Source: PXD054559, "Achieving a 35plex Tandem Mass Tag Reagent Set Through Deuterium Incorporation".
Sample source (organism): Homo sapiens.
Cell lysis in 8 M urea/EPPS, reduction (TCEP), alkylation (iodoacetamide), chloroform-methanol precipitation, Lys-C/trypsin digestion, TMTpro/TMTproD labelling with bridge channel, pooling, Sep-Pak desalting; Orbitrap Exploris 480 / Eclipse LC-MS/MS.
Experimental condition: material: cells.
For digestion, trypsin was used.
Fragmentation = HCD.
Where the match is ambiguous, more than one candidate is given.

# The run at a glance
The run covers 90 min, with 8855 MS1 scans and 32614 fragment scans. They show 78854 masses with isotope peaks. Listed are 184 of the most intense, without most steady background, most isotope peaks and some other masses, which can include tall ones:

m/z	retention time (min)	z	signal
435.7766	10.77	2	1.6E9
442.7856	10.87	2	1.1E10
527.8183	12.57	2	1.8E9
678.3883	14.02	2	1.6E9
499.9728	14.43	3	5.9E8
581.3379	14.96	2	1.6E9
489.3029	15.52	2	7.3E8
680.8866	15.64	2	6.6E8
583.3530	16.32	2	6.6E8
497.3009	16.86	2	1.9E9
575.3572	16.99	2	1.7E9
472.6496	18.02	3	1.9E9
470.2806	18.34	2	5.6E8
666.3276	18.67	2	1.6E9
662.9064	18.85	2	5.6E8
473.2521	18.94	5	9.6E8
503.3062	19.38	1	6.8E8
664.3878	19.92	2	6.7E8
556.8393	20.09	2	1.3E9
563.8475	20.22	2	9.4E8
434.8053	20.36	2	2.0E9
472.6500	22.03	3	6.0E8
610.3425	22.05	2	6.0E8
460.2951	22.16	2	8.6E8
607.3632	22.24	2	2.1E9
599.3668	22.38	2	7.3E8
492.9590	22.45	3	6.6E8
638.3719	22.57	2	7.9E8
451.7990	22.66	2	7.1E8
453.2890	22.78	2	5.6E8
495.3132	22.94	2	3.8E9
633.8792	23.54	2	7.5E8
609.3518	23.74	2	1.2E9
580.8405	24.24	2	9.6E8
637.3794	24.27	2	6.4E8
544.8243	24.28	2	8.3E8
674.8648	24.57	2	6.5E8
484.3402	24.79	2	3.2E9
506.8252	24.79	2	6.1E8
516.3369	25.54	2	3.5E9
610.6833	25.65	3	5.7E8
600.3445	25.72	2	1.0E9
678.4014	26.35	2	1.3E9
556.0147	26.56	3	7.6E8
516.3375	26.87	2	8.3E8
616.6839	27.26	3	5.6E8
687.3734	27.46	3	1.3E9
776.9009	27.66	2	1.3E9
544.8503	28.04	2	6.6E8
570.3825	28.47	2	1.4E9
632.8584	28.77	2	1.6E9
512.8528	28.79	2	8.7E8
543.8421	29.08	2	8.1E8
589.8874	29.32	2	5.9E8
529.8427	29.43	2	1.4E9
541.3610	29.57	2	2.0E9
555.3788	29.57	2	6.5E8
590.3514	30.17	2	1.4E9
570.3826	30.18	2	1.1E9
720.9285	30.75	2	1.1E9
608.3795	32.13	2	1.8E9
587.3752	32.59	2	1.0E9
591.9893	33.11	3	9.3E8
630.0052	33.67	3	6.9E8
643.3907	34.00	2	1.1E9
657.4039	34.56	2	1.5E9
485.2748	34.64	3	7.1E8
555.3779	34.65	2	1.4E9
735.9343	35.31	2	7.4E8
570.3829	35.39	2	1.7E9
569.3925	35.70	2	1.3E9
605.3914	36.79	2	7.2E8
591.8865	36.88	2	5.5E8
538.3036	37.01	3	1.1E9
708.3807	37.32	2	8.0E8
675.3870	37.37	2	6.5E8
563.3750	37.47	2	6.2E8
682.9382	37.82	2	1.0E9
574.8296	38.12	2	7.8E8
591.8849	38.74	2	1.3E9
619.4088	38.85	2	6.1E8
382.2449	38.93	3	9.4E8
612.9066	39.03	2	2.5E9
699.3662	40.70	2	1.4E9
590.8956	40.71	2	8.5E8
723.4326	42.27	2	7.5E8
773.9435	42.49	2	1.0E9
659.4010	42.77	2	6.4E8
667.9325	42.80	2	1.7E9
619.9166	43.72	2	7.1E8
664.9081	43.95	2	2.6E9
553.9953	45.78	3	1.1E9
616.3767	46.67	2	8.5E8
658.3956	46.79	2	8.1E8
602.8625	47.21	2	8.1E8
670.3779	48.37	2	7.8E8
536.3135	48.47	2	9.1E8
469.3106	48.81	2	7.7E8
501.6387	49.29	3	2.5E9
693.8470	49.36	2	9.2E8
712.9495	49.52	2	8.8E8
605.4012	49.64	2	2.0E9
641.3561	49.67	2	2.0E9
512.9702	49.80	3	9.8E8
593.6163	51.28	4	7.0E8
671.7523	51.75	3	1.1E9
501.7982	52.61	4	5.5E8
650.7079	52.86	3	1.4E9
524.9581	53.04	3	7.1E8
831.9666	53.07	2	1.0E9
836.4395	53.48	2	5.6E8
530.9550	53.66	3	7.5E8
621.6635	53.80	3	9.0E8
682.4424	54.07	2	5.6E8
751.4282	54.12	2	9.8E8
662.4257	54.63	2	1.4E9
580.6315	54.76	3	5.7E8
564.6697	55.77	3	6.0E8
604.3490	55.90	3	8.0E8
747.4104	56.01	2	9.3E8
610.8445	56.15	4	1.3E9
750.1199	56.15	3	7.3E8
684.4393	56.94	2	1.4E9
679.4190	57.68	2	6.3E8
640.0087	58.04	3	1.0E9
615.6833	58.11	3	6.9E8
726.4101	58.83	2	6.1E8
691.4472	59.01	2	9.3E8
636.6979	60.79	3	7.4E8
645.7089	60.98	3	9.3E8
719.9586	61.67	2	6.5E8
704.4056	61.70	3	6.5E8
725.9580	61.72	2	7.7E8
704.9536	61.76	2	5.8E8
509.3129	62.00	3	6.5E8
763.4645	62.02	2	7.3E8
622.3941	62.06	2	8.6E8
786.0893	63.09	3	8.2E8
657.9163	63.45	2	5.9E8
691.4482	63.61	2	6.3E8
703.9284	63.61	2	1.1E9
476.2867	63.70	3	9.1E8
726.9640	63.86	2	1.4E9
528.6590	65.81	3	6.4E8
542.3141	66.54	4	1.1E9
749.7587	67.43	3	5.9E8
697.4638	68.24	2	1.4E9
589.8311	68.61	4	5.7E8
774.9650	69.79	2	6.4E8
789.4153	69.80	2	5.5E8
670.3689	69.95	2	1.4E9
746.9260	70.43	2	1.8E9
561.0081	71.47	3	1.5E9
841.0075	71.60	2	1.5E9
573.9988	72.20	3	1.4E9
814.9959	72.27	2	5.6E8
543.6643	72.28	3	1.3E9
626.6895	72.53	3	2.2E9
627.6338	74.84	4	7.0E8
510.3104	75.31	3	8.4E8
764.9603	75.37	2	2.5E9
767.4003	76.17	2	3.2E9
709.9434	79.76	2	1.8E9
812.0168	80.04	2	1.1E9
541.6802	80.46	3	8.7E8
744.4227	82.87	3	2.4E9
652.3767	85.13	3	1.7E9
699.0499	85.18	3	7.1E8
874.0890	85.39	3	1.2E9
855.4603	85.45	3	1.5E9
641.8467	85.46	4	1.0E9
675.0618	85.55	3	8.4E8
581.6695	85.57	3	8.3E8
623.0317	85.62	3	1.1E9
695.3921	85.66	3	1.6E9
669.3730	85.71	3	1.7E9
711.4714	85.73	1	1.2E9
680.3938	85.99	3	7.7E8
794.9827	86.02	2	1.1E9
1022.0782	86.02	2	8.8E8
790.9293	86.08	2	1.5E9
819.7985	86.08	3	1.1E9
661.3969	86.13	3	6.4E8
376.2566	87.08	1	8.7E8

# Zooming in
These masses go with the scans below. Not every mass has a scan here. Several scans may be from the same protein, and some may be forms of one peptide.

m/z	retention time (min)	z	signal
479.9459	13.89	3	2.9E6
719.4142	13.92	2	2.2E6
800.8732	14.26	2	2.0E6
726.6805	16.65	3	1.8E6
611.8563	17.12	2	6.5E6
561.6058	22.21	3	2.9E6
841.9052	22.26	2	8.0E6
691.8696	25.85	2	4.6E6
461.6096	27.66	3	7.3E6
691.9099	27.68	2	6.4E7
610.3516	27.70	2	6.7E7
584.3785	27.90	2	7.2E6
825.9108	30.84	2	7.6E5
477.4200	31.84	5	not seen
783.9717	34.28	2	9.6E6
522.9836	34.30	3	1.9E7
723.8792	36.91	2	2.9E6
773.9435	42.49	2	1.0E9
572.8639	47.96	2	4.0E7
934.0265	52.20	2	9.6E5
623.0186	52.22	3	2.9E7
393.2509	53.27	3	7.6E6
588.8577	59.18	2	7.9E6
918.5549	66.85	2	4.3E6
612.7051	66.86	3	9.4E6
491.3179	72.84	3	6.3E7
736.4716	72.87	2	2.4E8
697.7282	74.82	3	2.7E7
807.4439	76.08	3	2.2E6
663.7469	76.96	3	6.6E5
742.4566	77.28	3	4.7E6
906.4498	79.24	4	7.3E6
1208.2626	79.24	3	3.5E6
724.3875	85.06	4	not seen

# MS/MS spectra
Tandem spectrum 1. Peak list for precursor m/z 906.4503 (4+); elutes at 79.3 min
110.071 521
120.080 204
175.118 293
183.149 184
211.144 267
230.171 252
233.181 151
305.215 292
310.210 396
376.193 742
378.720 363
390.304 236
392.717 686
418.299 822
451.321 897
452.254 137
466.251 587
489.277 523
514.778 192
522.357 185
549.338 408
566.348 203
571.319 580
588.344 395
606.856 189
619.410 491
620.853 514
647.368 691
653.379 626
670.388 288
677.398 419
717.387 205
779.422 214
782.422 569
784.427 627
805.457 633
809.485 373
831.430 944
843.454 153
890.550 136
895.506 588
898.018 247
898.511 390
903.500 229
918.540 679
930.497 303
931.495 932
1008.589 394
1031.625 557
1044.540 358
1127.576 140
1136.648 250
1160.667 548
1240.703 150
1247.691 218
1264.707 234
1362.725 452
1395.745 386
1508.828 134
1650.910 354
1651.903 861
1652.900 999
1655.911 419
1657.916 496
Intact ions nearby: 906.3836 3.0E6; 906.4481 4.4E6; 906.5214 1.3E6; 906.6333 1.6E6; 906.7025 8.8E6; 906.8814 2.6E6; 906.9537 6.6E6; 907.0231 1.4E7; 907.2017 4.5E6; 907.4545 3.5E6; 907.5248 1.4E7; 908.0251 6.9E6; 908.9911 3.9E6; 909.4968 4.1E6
What each peak is:
mz,ion
175.118,y1 +R
376.193,y3 +SN
489.277,y4 +I
588.344,y5 +V
717.387,y6 +E
831.430,y7 +N
930.497,y8 +V
1044.540,y9 +N
418.299,b1 +(tmtpro)-L
647.368,b3 +ND
784.427,b4 +H
392.717,b4++
931.495,b5 +F
466.251,b5++
514.778,b6++ +P
571.319,b7++ +L
1240.703,b8 +V
620.853,b8++
670.388,b9++ +V
779.422,b10++ +W(diox)
843.454,b11++ +Q
1127.576,y10-CH4SO
390.304,a1
903.500,a5
183.149,internal-PL-CO
211.144,internal-PL
310.210,internal-PLV
110.071,imm. H
120.080,imm. F
305.215,tag ion
Top candidate: (tmtpro)-LNDHFPLVVW(diox)QTGSGTQTNM(ox)NVNEVISNR, 90%

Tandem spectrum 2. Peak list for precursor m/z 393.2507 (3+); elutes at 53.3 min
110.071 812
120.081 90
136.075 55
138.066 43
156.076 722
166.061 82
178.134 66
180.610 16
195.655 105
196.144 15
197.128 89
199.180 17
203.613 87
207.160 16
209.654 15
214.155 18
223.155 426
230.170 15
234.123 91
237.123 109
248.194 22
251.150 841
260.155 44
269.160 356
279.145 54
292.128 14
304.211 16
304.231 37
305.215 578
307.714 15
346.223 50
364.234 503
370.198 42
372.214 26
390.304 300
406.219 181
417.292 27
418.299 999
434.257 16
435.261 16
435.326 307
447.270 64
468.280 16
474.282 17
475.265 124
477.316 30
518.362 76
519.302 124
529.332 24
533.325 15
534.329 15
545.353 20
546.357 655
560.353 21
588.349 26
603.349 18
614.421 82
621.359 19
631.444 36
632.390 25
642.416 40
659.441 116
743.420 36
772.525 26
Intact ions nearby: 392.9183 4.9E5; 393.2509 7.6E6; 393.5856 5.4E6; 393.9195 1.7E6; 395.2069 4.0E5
What each peak is:
mz,ion
156.076,y1 +H
269.160,y2 +I
406.219,y3 +H
203.613,y3++
519.302,y4 +L
260.155,y4++
632.390,y5 +I
418.299,b1 +(tmtpro)-L
546.357,b2 +Q
659.441,b3 +I
772.525,b4 +L
138.066,y1-H2O
251.150,y2-H2O
743.420,y6-NH3
372.214,y6-NH3++
529.332,b2-NH3
642.416,b3-NH3
390.304,a1
518.362,a2
631.444,a3
364.234,internal-ILH
477.316,internal-ILHI
110.071,imm. H
305.215,tag ion
Top candidate: (tmtpro)-LQILHIH, 99%

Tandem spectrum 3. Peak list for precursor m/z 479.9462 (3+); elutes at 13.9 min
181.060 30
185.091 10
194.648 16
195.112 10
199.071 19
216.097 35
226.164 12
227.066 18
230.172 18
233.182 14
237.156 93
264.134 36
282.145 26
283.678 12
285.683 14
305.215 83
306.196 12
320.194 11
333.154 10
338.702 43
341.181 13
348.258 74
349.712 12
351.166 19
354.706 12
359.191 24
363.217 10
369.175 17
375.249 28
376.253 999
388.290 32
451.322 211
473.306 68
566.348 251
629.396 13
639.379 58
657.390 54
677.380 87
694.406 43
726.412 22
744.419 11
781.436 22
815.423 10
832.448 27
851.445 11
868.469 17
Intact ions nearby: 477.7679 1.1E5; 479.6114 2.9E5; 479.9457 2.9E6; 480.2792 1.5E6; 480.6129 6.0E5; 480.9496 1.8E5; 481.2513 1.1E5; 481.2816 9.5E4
What each peak is:
mz,ion
451.322,y1 +K(tmtpro)
226.164,y1++
566.348,y2 +D
283.678,y2++
694.406,y3 +Q
781.436,y4 +S
868.469,y5 +S
376.253,b1 +(tmtpro)-A
473.306,b2 +P
657.390,b4 +PS
744.419,b5 +S
677.380,y3-NH3
338.702,y3-H2O++
851.445,y5-NH3
639.379,b4-H2O
726.412,b5-H2O
348.258,a1
629.396,a4
185.091,internal-PS
195.112,internal-PP
216.097,internal-SQ
264.134,internal-PPS-H2O
282.145,internal-PPS
369.175,internal-PPSS
305.215,tag ion
Top candidate: (tmtpro)-APPSSQDK(tmtpro), 99%

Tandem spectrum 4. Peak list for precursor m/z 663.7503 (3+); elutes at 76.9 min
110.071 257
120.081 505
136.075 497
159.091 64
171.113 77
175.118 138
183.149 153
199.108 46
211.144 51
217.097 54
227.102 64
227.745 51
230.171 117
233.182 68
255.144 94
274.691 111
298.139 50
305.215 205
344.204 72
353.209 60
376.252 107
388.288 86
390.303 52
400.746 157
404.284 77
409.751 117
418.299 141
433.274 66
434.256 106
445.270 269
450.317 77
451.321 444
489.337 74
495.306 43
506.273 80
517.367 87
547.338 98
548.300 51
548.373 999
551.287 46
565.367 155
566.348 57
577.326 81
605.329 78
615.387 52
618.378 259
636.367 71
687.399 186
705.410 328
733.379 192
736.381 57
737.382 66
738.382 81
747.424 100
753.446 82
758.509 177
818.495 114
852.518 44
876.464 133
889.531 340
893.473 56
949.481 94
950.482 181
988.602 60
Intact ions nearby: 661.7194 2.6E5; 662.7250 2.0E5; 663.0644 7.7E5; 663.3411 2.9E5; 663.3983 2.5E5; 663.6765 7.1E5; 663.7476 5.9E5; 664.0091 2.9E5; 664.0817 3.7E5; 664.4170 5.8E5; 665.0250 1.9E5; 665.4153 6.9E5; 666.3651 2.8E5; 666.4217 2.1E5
What each peak is:
mz,ion
451.321,y1 +K(tmtpro)
548.373,y2 +P
274.691,y2++
758.509,y4 +PI
376.252,b1 +(tmtpro)-A
489.337,b2 +I
618.378,b3 +E
705.410,b4 +S
818.495,b5 +I
889.531,b6 +A
988.602,b7 +V
687.399,b4-H2O
305.215,tag ion
Top candidate: (tmtpro)-AIESIAVAATPIPK(tmtpro), 90%

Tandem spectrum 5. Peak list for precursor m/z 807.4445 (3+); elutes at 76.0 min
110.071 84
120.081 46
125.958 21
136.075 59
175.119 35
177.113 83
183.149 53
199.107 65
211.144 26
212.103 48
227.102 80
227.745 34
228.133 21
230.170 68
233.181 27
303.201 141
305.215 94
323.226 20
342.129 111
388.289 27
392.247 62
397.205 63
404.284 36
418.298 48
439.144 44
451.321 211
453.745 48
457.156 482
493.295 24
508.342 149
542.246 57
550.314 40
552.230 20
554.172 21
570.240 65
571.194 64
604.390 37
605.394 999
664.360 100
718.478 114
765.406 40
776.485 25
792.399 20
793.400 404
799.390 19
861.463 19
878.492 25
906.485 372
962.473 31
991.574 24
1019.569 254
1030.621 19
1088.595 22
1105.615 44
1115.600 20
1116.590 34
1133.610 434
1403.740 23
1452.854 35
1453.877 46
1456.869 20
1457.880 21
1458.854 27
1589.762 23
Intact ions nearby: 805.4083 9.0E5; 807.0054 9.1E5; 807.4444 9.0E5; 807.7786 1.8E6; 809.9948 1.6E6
What each peak is:
mz,ion
451.321,y1 +K(tmtpro)
508.342,y2 +G
605.394,y3 +P
303.201,y3++
718.478,y4 +L
392.247,b1 +(tmtpro)-S
493.295,b2 +T
550.314,b3 +G
664.360,b4 +N
793.400,b5 +E
906.485,b6 +L
1019.569,b7 +L
1133.610,b8 +N
1589.762,b12
1115.600,b8-H2O
1116.590,b8-NH3
765.406,a5
878.492,a6
991.574,a7
1105.615,a8
183.149,internal-LP-CO
199.107,internal-PE-CO
211.144,internal-LP
212.103,internal-NP
227.102,internal-PE
228.133,internal-LN
342.129,internal-PED
457.156,internal-PEDD
570.240,internal-PEDDL
305.215,tag ion
Top candidate: (tmtpro)-STGNELLNPEDDLLPGK(tmtpro), 99%

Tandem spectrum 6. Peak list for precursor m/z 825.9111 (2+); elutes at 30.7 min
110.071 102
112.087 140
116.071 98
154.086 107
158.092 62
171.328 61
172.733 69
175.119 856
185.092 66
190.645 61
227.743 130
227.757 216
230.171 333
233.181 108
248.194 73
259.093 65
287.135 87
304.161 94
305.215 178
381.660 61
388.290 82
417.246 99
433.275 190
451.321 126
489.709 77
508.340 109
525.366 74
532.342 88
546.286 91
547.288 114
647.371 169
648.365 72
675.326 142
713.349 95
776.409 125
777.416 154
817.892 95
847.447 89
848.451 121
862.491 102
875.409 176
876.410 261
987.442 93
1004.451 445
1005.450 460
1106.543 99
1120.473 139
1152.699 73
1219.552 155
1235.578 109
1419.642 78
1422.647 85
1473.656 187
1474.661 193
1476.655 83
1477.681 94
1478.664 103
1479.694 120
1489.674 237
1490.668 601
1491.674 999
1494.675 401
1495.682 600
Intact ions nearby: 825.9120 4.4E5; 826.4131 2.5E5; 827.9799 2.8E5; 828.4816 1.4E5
What each peak is:
mz,ion
175.119,y1 +R
304.161,y2 +E
417.246,y3 +I
546.286,y4 +E
675.326,y5 +E
875.409,y7 +AE
1004.451,y8 +E
433.275,b1 +(tmtpro)-Q
532.342,b2 +V
647.371,b3 +D
776.409,b4 +E
847.447,b5 +A
158.092,y1-NH3
287.135,y2-NH3
112.087,imm. R-NH3
305.215,tag ion
1005.450,y8 isotope
Top candidate: (tmtpro)-QVDEAEEEIER, 99%

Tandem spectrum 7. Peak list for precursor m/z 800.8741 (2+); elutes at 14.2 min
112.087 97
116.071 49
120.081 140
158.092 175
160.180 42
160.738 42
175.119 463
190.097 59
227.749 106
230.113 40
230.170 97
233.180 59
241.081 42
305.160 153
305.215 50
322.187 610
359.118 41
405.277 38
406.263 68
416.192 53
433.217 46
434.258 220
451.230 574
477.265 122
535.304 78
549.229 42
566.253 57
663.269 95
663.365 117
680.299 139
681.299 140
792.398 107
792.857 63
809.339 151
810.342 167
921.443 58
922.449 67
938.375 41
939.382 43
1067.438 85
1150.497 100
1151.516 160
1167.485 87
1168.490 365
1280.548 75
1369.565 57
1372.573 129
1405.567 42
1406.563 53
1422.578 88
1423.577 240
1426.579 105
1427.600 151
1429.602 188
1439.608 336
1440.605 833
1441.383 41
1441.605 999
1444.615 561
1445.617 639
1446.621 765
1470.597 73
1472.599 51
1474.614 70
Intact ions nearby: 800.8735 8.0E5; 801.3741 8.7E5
What each peak is:
mz,ion
175.119,y1 +R
322.187,y2 +F
451.230,y3 +E
566.253,y4 +D
680.299,y5 +N
809.339,y6 +E
938.375,y7 +E
1167.485,y9 +TQ
434.258,b1 +(tmtpro)-E
535.304,b2 +T
663.365,b3 +Q
792.398,b4 +E
921.443,b5 +E
1150.497,b7 +ND
158.092,y1-NH3
305.160,y2-NH3
433.217,y3-H2O
549.229,y4-NH3
663.269,y5-NH3
406.263,a1
359.118,internal-END
112.087,imm. R-NH3
120.081,imm. F
305.215,tag ion
922.449,b5 isotope
939.382,y7 isotope
Top candidate: (tmtpro)-ETQEENDEFR, 99%

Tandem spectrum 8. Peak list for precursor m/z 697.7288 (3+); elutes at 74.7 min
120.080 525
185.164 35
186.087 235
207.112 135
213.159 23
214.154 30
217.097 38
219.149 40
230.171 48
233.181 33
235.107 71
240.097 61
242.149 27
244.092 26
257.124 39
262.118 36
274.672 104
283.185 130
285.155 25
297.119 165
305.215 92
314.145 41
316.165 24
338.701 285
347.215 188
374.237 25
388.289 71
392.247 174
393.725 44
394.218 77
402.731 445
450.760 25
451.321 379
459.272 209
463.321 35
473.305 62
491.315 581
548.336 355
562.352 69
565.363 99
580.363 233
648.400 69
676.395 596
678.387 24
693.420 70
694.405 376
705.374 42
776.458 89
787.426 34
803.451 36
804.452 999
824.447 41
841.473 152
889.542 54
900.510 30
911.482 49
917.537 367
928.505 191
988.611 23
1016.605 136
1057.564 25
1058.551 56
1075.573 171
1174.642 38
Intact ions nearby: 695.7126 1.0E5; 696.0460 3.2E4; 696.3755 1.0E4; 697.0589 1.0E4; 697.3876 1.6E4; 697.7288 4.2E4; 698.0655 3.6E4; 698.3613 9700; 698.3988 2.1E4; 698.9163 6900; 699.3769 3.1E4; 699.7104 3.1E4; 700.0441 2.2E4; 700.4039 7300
What each peak is:
mz,ion
451.321,y1 +K(tmtpro)
580.363,y2 +E
694.405,y3 +N
841.473,y4 +F
928.505,y5 +S
1075.573,y6 +F
1174.642,y7 +V
392.247,b1 +(tmtpro)-S
491.315,b2 +V
548.336,b3 +G
676.395,b4 +Q
804.452,b5 +Q
917.537,b6 +L
1016.605,b7 +V
562.352,y2-H2O
338.701,y3-H2O++
824.447,y4-NH3
911.482,y5-NH3
1057.564,y6-H2O
1058.551,y6-NH3
473.305,b2-H2O
787.426,b5-NH3
900.510,b6-NH3
463.321,a2
648.400,a4
776.458,a5
889.542,a6
988.611,a7
185.164,internal-LV-CO
186.087,internal-GQ
207.112,internal-FS-CO
213.159,internal-LV
214.154,internal-QL-CO
217.097,internal-FS-H2O
235.107,internal-FS
242.149,internal-QL
244.092,internal-NE
257.124,internal-QQ
262.118,internal-FN
285.155,internal-VGQ
314.145,internal-GQQ
120.080,imm. F
305.215,tag ion
Top candidate: (tmtpro)-SVGQQLVFSFNEK(tmtpro), 99%

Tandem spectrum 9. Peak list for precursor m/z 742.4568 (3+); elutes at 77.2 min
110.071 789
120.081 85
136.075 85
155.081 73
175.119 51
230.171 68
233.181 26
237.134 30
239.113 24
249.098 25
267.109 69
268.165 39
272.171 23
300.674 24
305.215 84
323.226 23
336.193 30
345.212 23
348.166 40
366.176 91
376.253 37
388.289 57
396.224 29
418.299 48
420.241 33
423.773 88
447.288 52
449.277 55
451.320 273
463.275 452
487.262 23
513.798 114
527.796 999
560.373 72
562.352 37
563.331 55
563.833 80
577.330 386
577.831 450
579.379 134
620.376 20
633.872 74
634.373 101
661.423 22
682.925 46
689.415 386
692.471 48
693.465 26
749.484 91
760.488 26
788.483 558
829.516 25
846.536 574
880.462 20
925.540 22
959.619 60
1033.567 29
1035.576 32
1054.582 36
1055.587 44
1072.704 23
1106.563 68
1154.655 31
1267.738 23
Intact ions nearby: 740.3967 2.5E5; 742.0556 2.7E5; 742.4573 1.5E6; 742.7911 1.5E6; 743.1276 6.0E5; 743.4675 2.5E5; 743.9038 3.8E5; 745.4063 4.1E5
What each peak is:
mz,ion
451.320,y1 +K(tmtpro)
579.379,y2 +Q
749.484,y4 +GL
846.536,y5 +P
423.773,y5++
959.619,y6 +L
1072.704,y7 +L
376.253,b1 +(tmtpro)-A
447.288,b2 +A
560.373,b3 +I
689.415,b4 +E
788.483,b5 +V
925.540,b6 +H
463.275,b6++
1054.582,b7 +E
527.796,b7++
577.330,b8++ +V
633.872,b9++ +L
562.352,y2-NH3
829.516,y5-NH3
661.423,a4
760.488,a5
155.081,internal-PG
237.134,internal-VH
239.113,internal-HE-CO
249.098,internal-HE-H2O
267.109,internal-HE
268.165,internal-LPG
348.166,internal-EVH-H2O
366.176,internal-EVH
396.224,internal-PGLQ
110.071,imm. H
305.215,tag ion
577.831,b8++ isotope
634.373,b9++ isotope
1055.587,b7 isotope
Top candidate: (tmtpro)-AAIEVHEVLLPGLQK(tmtpro), 99%

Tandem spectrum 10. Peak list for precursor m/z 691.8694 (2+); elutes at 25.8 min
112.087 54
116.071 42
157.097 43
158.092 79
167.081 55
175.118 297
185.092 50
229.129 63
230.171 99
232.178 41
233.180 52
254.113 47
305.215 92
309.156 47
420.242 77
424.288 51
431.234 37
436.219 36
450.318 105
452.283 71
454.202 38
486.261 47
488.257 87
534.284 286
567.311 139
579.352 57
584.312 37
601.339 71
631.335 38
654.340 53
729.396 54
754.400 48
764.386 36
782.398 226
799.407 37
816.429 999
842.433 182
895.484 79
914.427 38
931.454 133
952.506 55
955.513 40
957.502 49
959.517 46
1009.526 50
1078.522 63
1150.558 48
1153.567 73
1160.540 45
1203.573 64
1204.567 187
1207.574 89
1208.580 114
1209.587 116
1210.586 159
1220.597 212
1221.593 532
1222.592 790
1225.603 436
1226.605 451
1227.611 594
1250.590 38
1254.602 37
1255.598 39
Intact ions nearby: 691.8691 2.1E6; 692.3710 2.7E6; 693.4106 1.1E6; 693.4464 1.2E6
What each peak is:
mz,ion
175.118,y1 +R
431.234,y4 +GQA
488.257,y5 +G
601.339,y6 +L
729.396,y7 +Q
816.429,y8 +S
931.454,y9 +D
452.283,b1 +(tmtpro)-F
567.311,b2 +D
654.340,b3 +S
782.398,b4 +Q
895.484,b5 +L
952.506,b6 +G
1009.526,b7 +G
158.092,y1-NH3
229.129,y2-NH3
584.312,y6-NH3
799.407,y8-NH3
914.427,y9-NH3
764.386,b4-H2O
424.288,a1
754.400,a4
112.087,imm. R-NH3
305.215,tag ion
Top candidate: (tmtpro)-FDSQLGGQAR, 99%

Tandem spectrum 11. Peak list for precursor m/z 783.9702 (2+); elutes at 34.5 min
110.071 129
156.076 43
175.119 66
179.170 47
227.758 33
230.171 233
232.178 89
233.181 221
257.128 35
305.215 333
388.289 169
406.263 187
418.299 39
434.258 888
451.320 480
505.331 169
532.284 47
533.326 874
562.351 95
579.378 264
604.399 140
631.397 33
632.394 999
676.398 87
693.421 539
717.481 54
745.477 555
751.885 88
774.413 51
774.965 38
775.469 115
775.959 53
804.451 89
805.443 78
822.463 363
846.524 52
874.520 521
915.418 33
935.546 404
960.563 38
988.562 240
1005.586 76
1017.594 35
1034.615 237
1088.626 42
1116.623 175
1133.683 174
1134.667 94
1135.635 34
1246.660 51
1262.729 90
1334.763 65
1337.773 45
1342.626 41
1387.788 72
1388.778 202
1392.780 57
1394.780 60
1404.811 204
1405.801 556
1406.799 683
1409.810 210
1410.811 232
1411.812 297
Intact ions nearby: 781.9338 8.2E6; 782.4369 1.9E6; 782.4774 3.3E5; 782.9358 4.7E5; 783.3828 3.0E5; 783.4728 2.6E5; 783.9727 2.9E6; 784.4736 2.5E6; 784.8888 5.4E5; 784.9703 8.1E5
What each peak is:
mz,ion
451.320,y1 +K(tmtpro)
579.378,y2 +Q
693.421,y3 +N
822.463,y4 +E
935.546,y5 +L
1034.615,y6 +V
1133.683,y7 +V
434.258,b1 +(tmtpro)-E
533.326,b2 +V
632.394,b3 +V
745.477,b4 +L
874.520,b5 +E
988.562,b6 +N
1116.623,b7 +Q
562.351,y2-NH3
676.398,y3-NH3
804.451,y4-H2O
805.443,y4-NH3
1017.594,y6-NH3
406.263,a1
505.331,a2
604.399,a3
717.481,a4
846.524,a5
960.563,a6
1088.626,a7
774.965,parent-H2O++
305.215,tag ion
Top candidate: (tmtpro)-EVVLENQK(tmtpro), 99%

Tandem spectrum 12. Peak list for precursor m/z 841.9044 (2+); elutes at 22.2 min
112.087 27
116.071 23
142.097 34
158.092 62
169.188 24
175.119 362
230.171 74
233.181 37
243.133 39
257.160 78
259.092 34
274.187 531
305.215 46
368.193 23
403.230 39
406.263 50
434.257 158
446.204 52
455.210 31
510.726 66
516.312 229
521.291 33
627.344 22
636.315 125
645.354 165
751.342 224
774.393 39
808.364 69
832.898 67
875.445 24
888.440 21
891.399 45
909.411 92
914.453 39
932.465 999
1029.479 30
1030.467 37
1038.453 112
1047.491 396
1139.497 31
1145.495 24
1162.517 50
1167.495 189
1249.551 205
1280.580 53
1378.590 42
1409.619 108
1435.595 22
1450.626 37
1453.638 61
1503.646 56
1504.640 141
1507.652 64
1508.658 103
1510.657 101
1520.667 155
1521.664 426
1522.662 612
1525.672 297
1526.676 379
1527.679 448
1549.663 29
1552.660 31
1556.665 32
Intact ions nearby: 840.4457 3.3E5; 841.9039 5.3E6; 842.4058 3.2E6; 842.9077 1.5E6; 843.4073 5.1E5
What each peak is:
mz,ion
175.119,y1 +R
274.187,y2 +V
403.230,y3 +E
516.312,y4 +L
645.354,y5 +E
774.393,y6 +E
875.445,y7 +T
932.465,y8 +G
1047.491,y9 +D
1162.517,y10 +D
1249.551,y11 +S
434.257,b1 +(tmtpro)-E
521.291,b2 +S
636.315,b3 +D
751.342,b4 +D
808.364,b5 +G
909.411,b6 +T
1038.453,b7 +E
1167.495,b8 +E
1280.580,b9 +L
1409.619,b10 +E
158.092,y1-NH3
257.160,y2-NH3
627.344,y5-H2O
914.453,y8-H2O
1029.479,y9-H2O
1030.467,y9-NH3
1145.495,y10-NH3
891.399,b6-H2O
406.263,a1
1139.497,a8
832.898,parent-H2O++
243.133,internal-EL
259.092,internal-EE
112.087,imm. R-NH3
305.215,tag ion
Top candidate: (tmtpro)-ESDDGTEELEVR, 99%

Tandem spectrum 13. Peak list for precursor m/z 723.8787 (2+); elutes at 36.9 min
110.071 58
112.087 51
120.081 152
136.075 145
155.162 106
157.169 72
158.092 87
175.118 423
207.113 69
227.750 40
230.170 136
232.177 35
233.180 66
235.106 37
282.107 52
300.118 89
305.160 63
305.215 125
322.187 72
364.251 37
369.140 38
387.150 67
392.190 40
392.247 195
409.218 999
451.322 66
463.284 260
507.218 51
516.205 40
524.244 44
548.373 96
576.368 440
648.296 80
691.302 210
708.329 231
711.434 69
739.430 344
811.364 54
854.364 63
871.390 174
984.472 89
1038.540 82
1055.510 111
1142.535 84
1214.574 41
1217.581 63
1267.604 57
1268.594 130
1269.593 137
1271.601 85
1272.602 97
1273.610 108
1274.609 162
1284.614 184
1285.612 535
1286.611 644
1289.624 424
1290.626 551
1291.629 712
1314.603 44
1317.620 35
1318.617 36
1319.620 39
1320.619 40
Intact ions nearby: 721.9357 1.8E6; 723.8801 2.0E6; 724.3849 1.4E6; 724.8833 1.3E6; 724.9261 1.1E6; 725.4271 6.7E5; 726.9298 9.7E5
What each peak is:
mz,ion
175.118,y1 +R
322.187,y2 +F
409.218,y3 +S
524.244,y4 +D
708.329,y6 +PS
871.390,y7 +Y
984.472,y8 +I
1055.510,y9 +A
392.247,b1 +(tmtpro)-S
463.284,b2 +A
576.368,b3 +I
739.430,b4 +Y
1038.540,b7 +PSD
158.092,y1-NH3
305.160,y2-NH3
392.190,y3-NH3
507.218,y4-NH3
691.302,y6-NH3
854.364,y7-NH3
364.251,a1
548.373,a3
711.434,a4
207.113,internal-SF-CO
235.106,internal-SF
282.107,internal-PSD-H2O
300.118,internal-PSD
387.150,internal-PSDS
112.087,imm. R-NH3
120.081,imm. F
136.075,imm. Y
305.215,tag ion
Top candidate: (tmtpro)-SAIYPSDSFR, 99%

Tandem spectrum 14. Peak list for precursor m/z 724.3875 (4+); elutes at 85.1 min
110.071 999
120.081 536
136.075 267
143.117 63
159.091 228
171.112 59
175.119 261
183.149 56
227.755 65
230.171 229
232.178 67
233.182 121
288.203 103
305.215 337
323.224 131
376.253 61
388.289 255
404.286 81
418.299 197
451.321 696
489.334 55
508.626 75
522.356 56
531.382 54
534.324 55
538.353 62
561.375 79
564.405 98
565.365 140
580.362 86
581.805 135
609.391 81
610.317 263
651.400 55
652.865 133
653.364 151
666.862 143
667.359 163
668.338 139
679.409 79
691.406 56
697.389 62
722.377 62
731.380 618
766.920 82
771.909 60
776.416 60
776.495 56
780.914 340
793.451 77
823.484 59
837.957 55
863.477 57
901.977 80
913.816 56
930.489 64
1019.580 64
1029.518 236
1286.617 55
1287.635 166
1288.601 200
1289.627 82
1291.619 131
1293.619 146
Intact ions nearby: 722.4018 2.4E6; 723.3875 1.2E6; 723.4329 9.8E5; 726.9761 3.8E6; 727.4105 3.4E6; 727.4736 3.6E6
What each peak is:
mz,ion
451.321,y1 +K(tmtpro)
565.365,y2 +N
679.409,y3 +N
793.451,y4 +N
823.484,b4
581.805,b7++ +SHN(deam)
610.317,b8++ +G
666.862,b9++ +I
731.380,b10++ +E
780.914,b11++ +V
901.977,b13++ +IE
930.489,b14++ +G
776.416,y4-NH3
722.377,b10-H2O++
771.909,b11-H2O++
143.117,internal-GI-CO
171.112,internal-GI
110.071,imm. H
136.075,imm. Y
305.215,tag ion
667.359,b9++ isotope
Top candidate: (tmtpro)-ELYLSHN(deam)GIEVIEGLENNNK(tmtpro), 95%

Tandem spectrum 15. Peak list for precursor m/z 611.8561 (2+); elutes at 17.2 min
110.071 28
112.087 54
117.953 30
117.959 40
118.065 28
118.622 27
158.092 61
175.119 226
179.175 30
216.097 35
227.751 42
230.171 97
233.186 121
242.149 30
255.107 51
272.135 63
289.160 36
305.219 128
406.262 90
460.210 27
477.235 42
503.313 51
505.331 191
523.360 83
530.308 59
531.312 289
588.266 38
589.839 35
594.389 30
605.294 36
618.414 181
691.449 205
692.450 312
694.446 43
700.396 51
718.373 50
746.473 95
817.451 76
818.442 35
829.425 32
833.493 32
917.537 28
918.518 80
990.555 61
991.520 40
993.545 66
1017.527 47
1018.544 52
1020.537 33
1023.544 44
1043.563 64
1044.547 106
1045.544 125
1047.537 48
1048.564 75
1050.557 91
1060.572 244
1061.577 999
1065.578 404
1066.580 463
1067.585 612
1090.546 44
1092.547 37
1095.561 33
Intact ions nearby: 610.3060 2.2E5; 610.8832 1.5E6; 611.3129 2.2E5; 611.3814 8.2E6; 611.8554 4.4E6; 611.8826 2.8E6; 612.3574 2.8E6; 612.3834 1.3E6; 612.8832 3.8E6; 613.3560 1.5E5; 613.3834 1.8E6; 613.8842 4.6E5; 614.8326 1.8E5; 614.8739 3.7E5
What each peak is:
mz,ion
175.119,y1 +R
289.160,y2 +N
477.235,y4 +ST
605.294,y5 +Q
718.373,y6 +L
817.451,y7 +V
406.262,b1 +(tmtpro)-T
505.331,b2 +V
618.414,b3 +L
746.473,b4 +Q
833.493,b5 +S
158.092,y1-NH3
272.135,y2-NH3
460.210,y4-NH3
588.266,y5-NH3
917.537,b6-NH3
112.087,imm. R-NH3
Top candidate: (tmtpro)-TVLQSTNR, 99%

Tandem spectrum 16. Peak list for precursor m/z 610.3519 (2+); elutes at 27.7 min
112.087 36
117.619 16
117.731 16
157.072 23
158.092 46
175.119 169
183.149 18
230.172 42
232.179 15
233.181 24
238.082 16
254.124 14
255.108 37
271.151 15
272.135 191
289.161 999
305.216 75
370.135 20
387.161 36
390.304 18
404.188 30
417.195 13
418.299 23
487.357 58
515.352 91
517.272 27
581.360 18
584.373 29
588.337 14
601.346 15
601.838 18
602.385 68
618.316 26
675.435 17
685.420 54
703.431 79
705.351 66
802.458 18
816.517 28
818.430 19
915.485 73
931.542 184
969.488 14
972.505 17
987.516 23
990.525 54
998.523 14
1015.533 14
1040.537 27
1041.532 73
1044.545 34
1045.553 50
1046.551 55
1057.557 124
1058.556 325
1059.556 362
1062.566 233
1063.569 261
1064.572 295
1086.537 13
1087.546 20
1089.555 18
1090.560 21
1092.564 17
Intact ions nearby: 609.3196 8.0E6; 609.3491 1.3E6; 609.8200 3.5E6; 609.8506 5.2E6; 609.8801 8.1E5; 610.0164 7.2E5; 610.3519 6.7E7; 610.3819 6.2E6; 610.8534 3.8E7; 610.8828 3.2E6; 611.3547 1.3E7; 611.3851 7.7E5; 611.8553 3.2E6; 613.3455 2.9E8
What each peak is:
mz,ion
175.119,y1 +R
289.161,y2 +N
404.188,y3 +D
517.272,y4 +L
618.316,y5 +T
705.351,y6 +S
818.430,y7 +I
515.352,b2 +(tmtpro)-PI
602.385,b3 +S
703.431,b4 +T
816.517,b5 +L
931.542,b6 +D
158.092,y1-NH3
271.151,y2-H2O
272.135,y2-NH3
387.161,y3-NH3
584.373,b3-H2O
685.420,b4-H2O
487.357,a2
675.435,a4
601.346,parent-H2O++
601.838,parent-NH3++
417.195,internal-STLD
112.087,imm. R-NH3
305.216,tag ion
Top candidate: (tmtpro)-PISTLDNR, 99%

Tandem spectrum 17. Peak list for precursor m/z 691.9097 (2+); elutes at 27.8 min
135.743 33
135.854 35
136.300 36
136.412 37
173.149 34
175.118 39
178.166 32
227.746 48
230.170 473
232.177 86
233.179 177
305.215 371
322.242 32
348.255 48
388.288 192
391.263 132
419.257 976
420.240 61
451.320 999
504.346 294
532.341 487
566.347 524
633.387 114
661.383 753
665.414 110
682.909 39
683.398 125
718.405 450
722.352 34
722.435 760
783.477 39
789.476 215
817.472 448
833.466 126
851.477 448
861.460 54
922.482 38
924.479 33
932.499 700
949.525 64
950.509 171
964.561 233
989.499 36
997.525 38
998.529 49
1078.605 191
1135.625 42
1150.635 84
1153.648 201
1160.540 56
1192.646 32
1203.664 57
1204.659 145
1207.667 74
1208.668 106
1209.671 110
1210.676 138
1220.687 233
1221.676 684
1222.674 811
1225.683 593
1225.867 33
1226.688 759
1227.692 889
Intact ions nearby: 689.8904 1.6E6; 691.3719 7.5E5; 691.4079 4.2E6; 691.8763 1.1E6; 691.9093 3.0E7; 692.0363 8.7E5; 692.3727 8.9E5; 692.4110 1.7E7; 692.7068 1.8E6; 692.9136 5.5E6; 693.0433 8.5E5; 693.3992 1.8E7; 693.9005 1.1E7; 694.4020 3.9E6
What each peak is:
mz,ion
451.320,y1 +K(tmtpro)
566.347,y2 +D
665.414,y3 +V
722.435,y4 +G
851.477,y5 +E
964.561,y6 +I
419.257,b1 +(tmtpro)-N
532.341,b2 +I
661.383,b3 +E
718.405,b4 +G
817.472,b5 +V
932.499,b6 +D
833.466,y5-H2O
391.263,a1
504.346,a2
633.387,a3
789.476,a5
682.909,parent-H2O++
683.398,parent-NH3++
305.215,tag ion
Top candidate: (tmtpro)-NIEGVDK(tmtpro), 99%

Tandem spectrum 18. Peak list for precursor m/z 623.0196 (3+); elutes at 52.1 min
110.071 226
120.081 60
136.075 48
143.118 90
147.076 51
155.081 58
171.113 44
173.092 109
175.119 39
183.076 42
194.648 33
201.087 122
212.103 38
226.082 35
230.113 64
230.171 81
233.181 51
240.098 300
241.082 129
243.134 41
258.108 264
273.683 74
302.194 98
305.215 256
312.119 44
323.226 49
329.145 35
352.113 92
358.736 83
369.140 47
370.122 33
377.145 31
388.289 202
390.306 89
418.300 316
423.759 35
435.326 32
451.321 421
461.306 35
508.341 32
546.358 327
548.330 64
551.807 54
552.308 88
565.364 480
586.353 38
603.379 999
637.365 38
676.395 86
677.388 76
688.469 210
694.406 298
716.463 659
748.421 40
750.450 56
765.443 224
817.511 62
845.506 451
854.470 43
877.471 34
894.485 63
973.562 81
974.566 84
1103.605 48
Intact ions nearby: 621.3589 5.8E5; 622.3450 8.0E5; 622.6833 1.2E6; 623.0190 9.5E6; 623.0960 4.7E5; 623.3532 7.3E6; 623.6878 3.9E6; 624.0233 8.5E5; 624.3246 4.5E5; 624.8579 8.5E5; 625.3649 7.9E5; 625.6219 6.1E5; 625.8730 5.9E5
What each peak is:
mz,ion
451.321,y1 +K(tmtpro)
565.364,y2 +N
694.406,y3 +E
765.443,y4 +A
894.485,y5 +E
418.300,b1 +(tmtpro)-L
546.358,b2 +Q
603.379,b3 +G
716.463,b4 +L
845.506,b5 +E
973.562,b6 +Q
676.395,y3-H2O
748.421,y4-NH3
586.353,b3-NH3
390.306,a1
688.469,a4
817.511,a5
143.118,internal-GL-CO
171.113,internal-GL
173.092,internal-EA-CO
183.076,internal-EA-H2O
201.087,internal-EA
230.113,internal-EQ-CO
240.098,internal-EQ-H2O
243.134,internal-LE
258.108,internal-EQ
329.145,internal-QEA
305.215,tag ion
974.566,b6 isotope
Top candidate: (tmtpro)-LQGLEQEAENK(tmtpro), 99%

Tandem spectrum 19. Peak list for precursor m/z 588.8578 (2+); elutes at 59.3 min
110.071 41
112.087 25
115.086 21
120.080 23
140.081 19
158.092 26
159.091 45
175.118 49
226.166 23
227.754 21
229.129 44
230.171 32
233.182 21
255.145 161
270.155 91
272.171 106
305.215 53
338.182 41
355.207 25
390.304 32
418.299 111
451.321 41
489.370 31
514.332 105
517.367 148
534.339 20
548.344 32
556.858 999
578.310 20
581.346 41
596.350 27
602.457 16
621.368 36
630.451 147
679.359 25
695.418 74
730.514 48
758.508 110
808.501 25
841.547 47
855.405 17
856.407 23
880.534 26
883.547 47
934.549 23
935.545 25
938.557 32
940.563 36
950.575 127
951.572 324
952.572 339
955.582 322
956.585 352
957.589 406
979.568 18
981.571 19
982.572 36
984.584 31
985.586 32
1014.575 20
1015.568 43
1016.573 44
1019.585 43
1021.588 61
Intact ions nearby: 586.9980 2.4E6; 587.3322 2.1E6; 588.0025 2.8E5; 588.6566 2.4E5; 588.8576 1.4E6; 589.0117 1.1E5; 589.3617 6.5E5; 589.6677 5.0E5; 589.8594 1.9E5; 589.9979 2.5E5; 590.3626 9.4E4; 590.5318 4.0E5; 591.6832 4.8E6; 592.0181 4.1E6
What each peak is:
mz,ion
175.118,y1 +R
272.171,y2 +P
418.299,b1 +(tmtpro)-L
517.367,b2 +V
630.451,b3 +L
758.508,b4 +Q
158.092,y1-NH3
255.145,y2-NH3
355.207,y3-CH4SO
596.350,y5-CH4SO
695.418,y6-CH4SO
841.547,b5-CH4SO
984.584,b6-H2O
390.304,a1
489.370,a2
602.457,a3
730.514,a4
556.858,parent-CH4SO++
112.087,imm. R-NH3
305.215,tag ion
985.586,b6-H2O isotope
Top candidate: (tmtpro)-LVLQM(ox)PR, 98%

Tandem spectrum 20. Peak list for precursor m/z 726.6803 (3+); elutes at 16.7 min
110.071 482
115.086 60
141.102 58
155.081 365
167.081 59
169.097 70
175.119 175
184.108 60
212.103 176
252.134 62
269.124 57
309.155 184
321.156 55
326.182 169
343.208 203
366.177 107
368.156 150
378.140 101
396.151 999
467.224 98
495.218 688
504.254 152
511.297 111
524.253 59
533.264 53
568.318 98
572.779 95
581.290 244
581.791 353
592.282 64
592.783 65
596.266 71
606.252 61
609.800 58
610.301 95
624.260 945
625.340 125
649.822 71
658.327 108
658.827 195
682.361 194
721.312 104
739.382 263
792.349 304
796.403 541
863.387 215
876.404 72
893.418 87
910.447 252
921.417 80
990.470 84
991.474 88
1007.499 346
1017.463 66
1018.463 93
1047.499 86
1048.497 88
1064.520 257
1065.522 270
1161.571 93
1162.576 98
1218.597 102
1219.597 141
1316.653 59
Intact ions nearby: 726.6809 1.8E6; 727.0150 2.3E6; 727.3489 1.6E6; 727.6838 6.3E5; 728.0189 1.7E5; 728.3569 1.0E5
What each peak is:
mz,ion
175.119,y1 +R
343.208,y3 +PA
511.297,y5 +PA
568.318,y6 +G
625.340,y7 +G
682.361,y8 +G
739.382,y9 +G
796.403,y10 +G
910.447,y11 +N
1007.499,y12 +P
504.254,y12++
1064.520,y13 +G
1161.571,y14 +P
581.290,y14++
1218.597,y15 +G
609.800,y15++
658.327,y16++ +P
396.151,b3 +(ac)-SEH
495.218,b4 +V
624.260,b5 +E
721.312,b6 +P
792.349,b7 +A
863.387,b8 +A
1017.463,b10 +PG
326.182,y3-NH3
893.418,y11-NH3
990.470,y12-NH3
1047.499,y13-NH3
524.253,y13-NH3++
572.779,y14-NH3++
378.140,b3-H2O
606.252,b5-H2O
368.156,a3
467.224,a4
596.266,a5
141.102,internal-PA-CO
155.081,internal-PG
169.097,internal-PA
184.108,internal-PN-CO
212.103,internal-PN
252.134,internal-PGP
269.124,internal-GPN
309.155,internal-PGPG
366.177,internal-EHV
110.071,imm. H
991.474,y12-NH3 isotope
1048.497,y13-NH3 isotope
1065.522,y13 isotope
1162.576,y14 isotope
1219.597,y15 isotope
Top candidate: (ac)-SEHVEPAAPGPGPNGGGGGPAPAR, 99%

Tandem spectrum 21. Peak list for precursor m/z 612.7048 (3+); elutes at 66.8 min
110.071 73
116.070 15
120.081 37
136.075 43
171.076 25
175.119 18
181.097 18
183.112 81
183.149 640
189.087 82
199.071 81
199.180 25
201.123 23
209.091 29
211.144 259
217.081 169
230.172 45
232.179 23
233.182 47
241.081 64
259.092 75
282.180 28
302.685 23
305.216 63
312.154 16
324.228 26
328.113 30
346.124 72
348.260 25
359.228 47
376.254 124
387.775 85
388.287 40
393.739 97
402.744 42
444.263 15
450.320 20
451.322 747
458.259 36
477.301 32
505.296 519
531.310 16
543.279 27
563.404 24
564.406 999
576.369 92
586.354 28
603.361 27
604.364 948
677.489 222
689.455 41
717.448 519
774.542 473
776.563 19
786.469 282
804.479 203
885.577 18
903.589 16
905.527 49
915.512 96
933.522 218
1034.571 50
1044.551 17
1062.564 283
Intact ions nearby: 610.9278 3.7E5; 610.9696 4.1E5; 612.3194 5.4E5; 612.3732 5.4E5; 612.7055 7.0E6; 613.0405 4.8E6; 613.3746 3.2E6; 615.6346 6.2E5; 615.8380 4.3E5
What each peak is:
mz,ion
451.322,y1 +K(tmtpro)
564.406,y2 +L
677.489,y3 +I
774.542,y4 +P
387.775,y4++
903.589,y5 +E
376.254,b1 +(tmtpro)-A
505.296,b2 +E
604.364,b3 +V
717.448,b4 +L
804.479,b5 +S
933.522,b6 +E
1062.564,b7 +E
885.577,y5-H2O
586.354,b3-H2O
786.469,b5-H2O
915.512,b6-H2O
1044.551,b7-H2O
348.260,a1
477.301,a2
576.369,a3
689.455,a4
905.527,a6
1034.571,a7
183.112,internal-LS-H2O
183.149,internal-PI-CO
189.087,internal-SE-CO
199.071,internal-SE-H2O
201.123,internal-LS
211.144,internal-PI
217.081,internal-SE
241.081,internal-EE-H2O
259.092,internal-EE
324.228,internal-PIL
328.113,internal-SEE-H2O
346.124,internal-SEE
305.216,tag ion
Top candidate: (tmtpro)-AEVLSEEPILK(tmtpro), 99%

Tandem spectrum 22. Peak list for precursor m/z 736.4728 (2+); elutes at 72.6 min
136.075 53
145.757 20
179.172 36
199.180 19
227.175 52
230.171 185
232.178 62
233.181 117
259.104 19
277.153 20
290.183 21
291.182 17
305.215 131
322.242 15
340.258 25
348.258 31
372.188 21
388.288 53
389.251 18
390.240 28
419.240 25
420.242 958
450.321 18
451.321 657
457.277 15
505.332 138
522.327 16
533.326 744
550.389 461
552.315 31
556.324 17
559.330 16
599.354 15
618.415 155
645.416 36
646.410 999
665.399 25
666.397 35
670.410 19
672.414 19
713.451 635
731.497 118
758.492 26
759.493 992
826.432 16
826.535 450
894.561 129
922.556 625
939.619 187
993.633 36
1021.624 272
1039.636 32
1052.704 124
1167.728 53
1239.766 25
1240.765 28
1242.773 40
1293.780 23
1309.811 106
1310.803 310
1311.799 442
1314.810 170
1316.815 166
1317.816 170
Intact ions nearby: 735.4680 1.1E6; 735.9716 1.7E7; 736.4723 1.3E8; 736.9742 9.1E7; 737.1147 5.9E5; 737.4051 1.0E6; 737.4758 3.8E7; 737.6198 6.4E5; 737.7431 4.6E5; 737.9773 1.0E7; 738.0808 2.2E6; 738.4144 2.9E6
What each peak is:
mz,ion
451.321,y1 +K(tmtpro)
550.389,y2 +V
713.451,y3 +Y
826.535,y4 +L
939.619,y5 +I
1052.704,y6 +I
420.242,b1 +(tmtpro)-D
533.326,b2 +I
646.410,b3 +I
759.493,b4 +L
922.556,b5 +Y
1021.624,b6 +V
505.332,a2
618.415,a3
731.497,a4
894.561,a5
993.633,a6
199.180,internal-II-CO
227.175,internal-II
277.153,internal-LY
340.258,internal-IIL
390.240,internal-ILY
136.075,imm. Y
305.215,tag ion
Top candidate: (tmtpro)-DIILYVK(tmtpro), 99%

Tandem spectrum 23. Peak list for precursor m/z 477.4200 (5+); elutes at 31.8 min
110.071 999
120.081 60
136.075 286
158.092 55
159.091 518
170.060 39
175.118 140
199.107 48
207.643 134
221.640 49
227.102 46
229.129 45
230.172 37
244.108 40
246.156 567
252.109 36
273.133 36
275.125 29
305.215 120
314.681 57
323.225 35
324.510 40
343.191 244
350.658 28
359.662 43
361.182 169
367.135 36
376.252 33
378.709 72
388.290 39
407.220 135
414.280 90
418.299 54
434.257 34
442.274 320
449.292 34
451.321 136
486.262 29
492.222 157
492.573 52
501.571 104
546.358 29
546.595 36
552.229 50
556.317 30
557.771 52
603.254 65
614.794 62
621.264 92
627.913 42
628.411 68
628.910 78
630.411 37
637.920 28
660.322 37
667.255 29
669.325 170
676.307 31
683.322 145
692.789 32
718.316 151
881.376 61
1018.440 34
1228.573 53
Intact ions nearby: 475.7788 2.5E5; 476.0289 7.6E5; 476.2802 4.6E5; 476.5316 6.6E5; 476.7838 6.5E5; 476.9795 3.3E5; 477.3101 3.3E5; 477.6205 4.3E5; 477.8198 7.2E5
What each peak is:
mz,ion
175.118,y1 +R
246.156,y2 +A
361.182,y3 +D
492.222,y4 +M
621.264,y5 +E
718.316,y6 +P
359.662,y6++
881.376,y7 +Y
1018.440,y8 +H
692.789,y12++
442.274,b1 +(tmtpro)-H
221.640,b1++
314.681,b2++ +W
343.191,b3++ +G
378.709,b4++ +A
407.220,b5++ +G
557.771,b7++ +WD
1228.573,b9 +GG
614.794,b9++
683.322,b10++ +H
501.571,b11+++ +H
158.092,y1-NH3
229.129,y2-NH3
603.254,y5-H2O
350.658,y6-H2O++
414.280,a1
199.107,internal-PE-CO
227.102,internal-PE
244.108,internal-WG
252.109,internal-GGH
275.125,internal-HH
367.135,internal-DGGH
110.071,imm. H
136.075,imm. Y
159.091,imm. W
305.215,tag ion
Top candidate: (tmtpro)-HWGAGWDGGHHYPEMDAR, 99%

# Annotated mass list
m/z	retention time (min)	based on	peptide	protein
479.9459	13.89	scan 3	(tmtpro)-APPSSQDK(tmtpro)	PAIP1
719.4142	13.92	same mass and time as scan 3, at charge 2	(tmtpro)-APPSSQDK(tmtpro)	PAIP1
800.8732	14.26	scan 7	(tmtpro)-ETQEENDEFR	CGN
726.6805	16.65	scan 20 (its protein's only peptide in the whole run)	(ac)-SEHVEPAAPGPGPNGGGGGPAPAR	TMEM259 (rests on one peptide)
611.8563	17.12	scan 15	(tmtpro)-TVLQSTNR	CGN
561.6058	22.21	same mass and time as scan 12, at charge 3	(tmtpro)-ESDDGTEELEVR	GPHN
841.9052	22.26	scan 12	(tmtpro)-ESDDGTEELEVR	GPHN
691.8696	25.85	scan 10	(tmtpro)-FDSQLGGQAR	CGN
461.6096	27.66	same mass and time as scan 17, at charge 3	(tmtpro)-NIEGVDK(tmtpro)	PPP1R7
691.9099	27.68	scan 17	(tmtpro)-NIEGVDK(tmtpro)	PPP1R7
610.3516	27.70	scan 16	(tmtpro)-PISTLDNR	DNAJA1
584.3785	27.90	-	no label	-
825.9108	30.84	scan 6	(tmtpro)-QVDEAEEEIER	CGN
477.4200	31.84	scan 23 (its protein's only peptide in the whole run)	(tmtpro)-HWGAGWDGGHHYPEMDAR	CDC42EP1 (rests on one peptide)
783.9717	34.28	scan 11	(tmtpro)-EVVLENQK(tmtpro)	PALD1
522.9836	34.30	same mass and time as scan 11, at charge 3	(tmtpro)-EVVLENQK(tmtpro)	PALD1
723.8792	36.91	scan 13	(tmtpro)-SAIYPSDSFR	ARHGEF2
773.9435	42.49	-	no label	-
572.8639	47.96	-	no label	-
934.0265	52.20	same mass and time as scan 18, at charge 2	(tmtpro)-LQGLEQEAENK(tmtpro)	CGN
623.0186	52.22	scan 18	(tmtpro)-LQGLEQEAENK(tmtpro)	CGN
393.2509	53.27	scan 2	(tmtpro)-LQILHIH	NSF
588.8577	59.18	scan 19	(tmtpro)-LVLQM(ox)PR	ELP1
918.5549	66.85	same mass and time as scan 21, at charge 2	(tmtpro)-AEVLSEEPILK(tmtpro)	BZW1
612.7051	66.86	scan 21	(tmtpro)-AEVLSEEPILK(tmtpro)	BZW1
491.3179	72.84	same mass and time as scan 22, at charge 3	(tmtpro)-DIILYVK(tmtpro)	BZW1
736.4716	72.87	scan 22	(tmtpro)-DIILYVK(tmtpro)	BZW1
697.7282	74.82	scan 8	(tmtpro)-SVGQQLVFSFNEK(tmtpro)	NSF
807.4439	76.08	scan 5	(tmtpro)-STGNELLNPEDDLLPGK(tmtpro)	GPHN
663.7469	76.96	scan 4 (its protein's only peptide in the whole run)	(tmtpro)-AIESIAVAATPIPK(tmtpro)	CTSC (rests on one peptide)
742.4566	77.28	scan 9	(tmtpro)-AAIEVHEVLLPGLQK(tmtpro)	FH
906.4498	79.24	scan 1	(tmtpro)-LNDHFPLVVW(diox)QTGSGTQTNM(ox)NVNEVISNR	FH
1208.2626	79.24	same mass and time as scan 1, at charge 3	(tmtpro)-LNDHFPLVVW(diox)QTGSGTQTNM(ox)NVNEVISNR	FH
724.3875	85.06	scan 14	(tmtpro)-ELYLSHN(deam)GIEVIEGLENNNK(tmtpro)	PPP1R7

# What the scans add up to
- Scans 1 and 9: 2 peptides of Fumarate hydratase, mitochondrial (FH, P07954). These scans cover residues 132-160 and 199-213 of its 510 residues.
- Scans 2 and 8: 2 peptides of Vesicle-fusing ATPase (NSF, P46459). These scans cover residues 131-143 and 404-410 of its 744 residues.
- Scans 5 and 12: 2 peptides of Gephyrin (GPHN, Q9NQX3). These scans cover residues 435-446 and 505-521 of its 736 residues.
- Scans 6, 7, 10, 15 and 18: 5 peptides of Cingulin (CGN, Q9P2M7). These scans cover residues 185-194, 727-736, 943-953, 1069-1076 and 1113-1123 of its 1203 residues.
- Scans 14 and 17: 2 peptides of Protein phosphatase 1 regulatory subunit 7 (PPP1R7, Q15435). These scans cover residues 156-162 and 256-275 of its 360 residues.
- Scans 21 and 22: 2 peptides of eIF5-mimic protein 2 (BZW1, Q7L1Q6). These scans cover residues 273-279 and 369-379 of its 419 residues.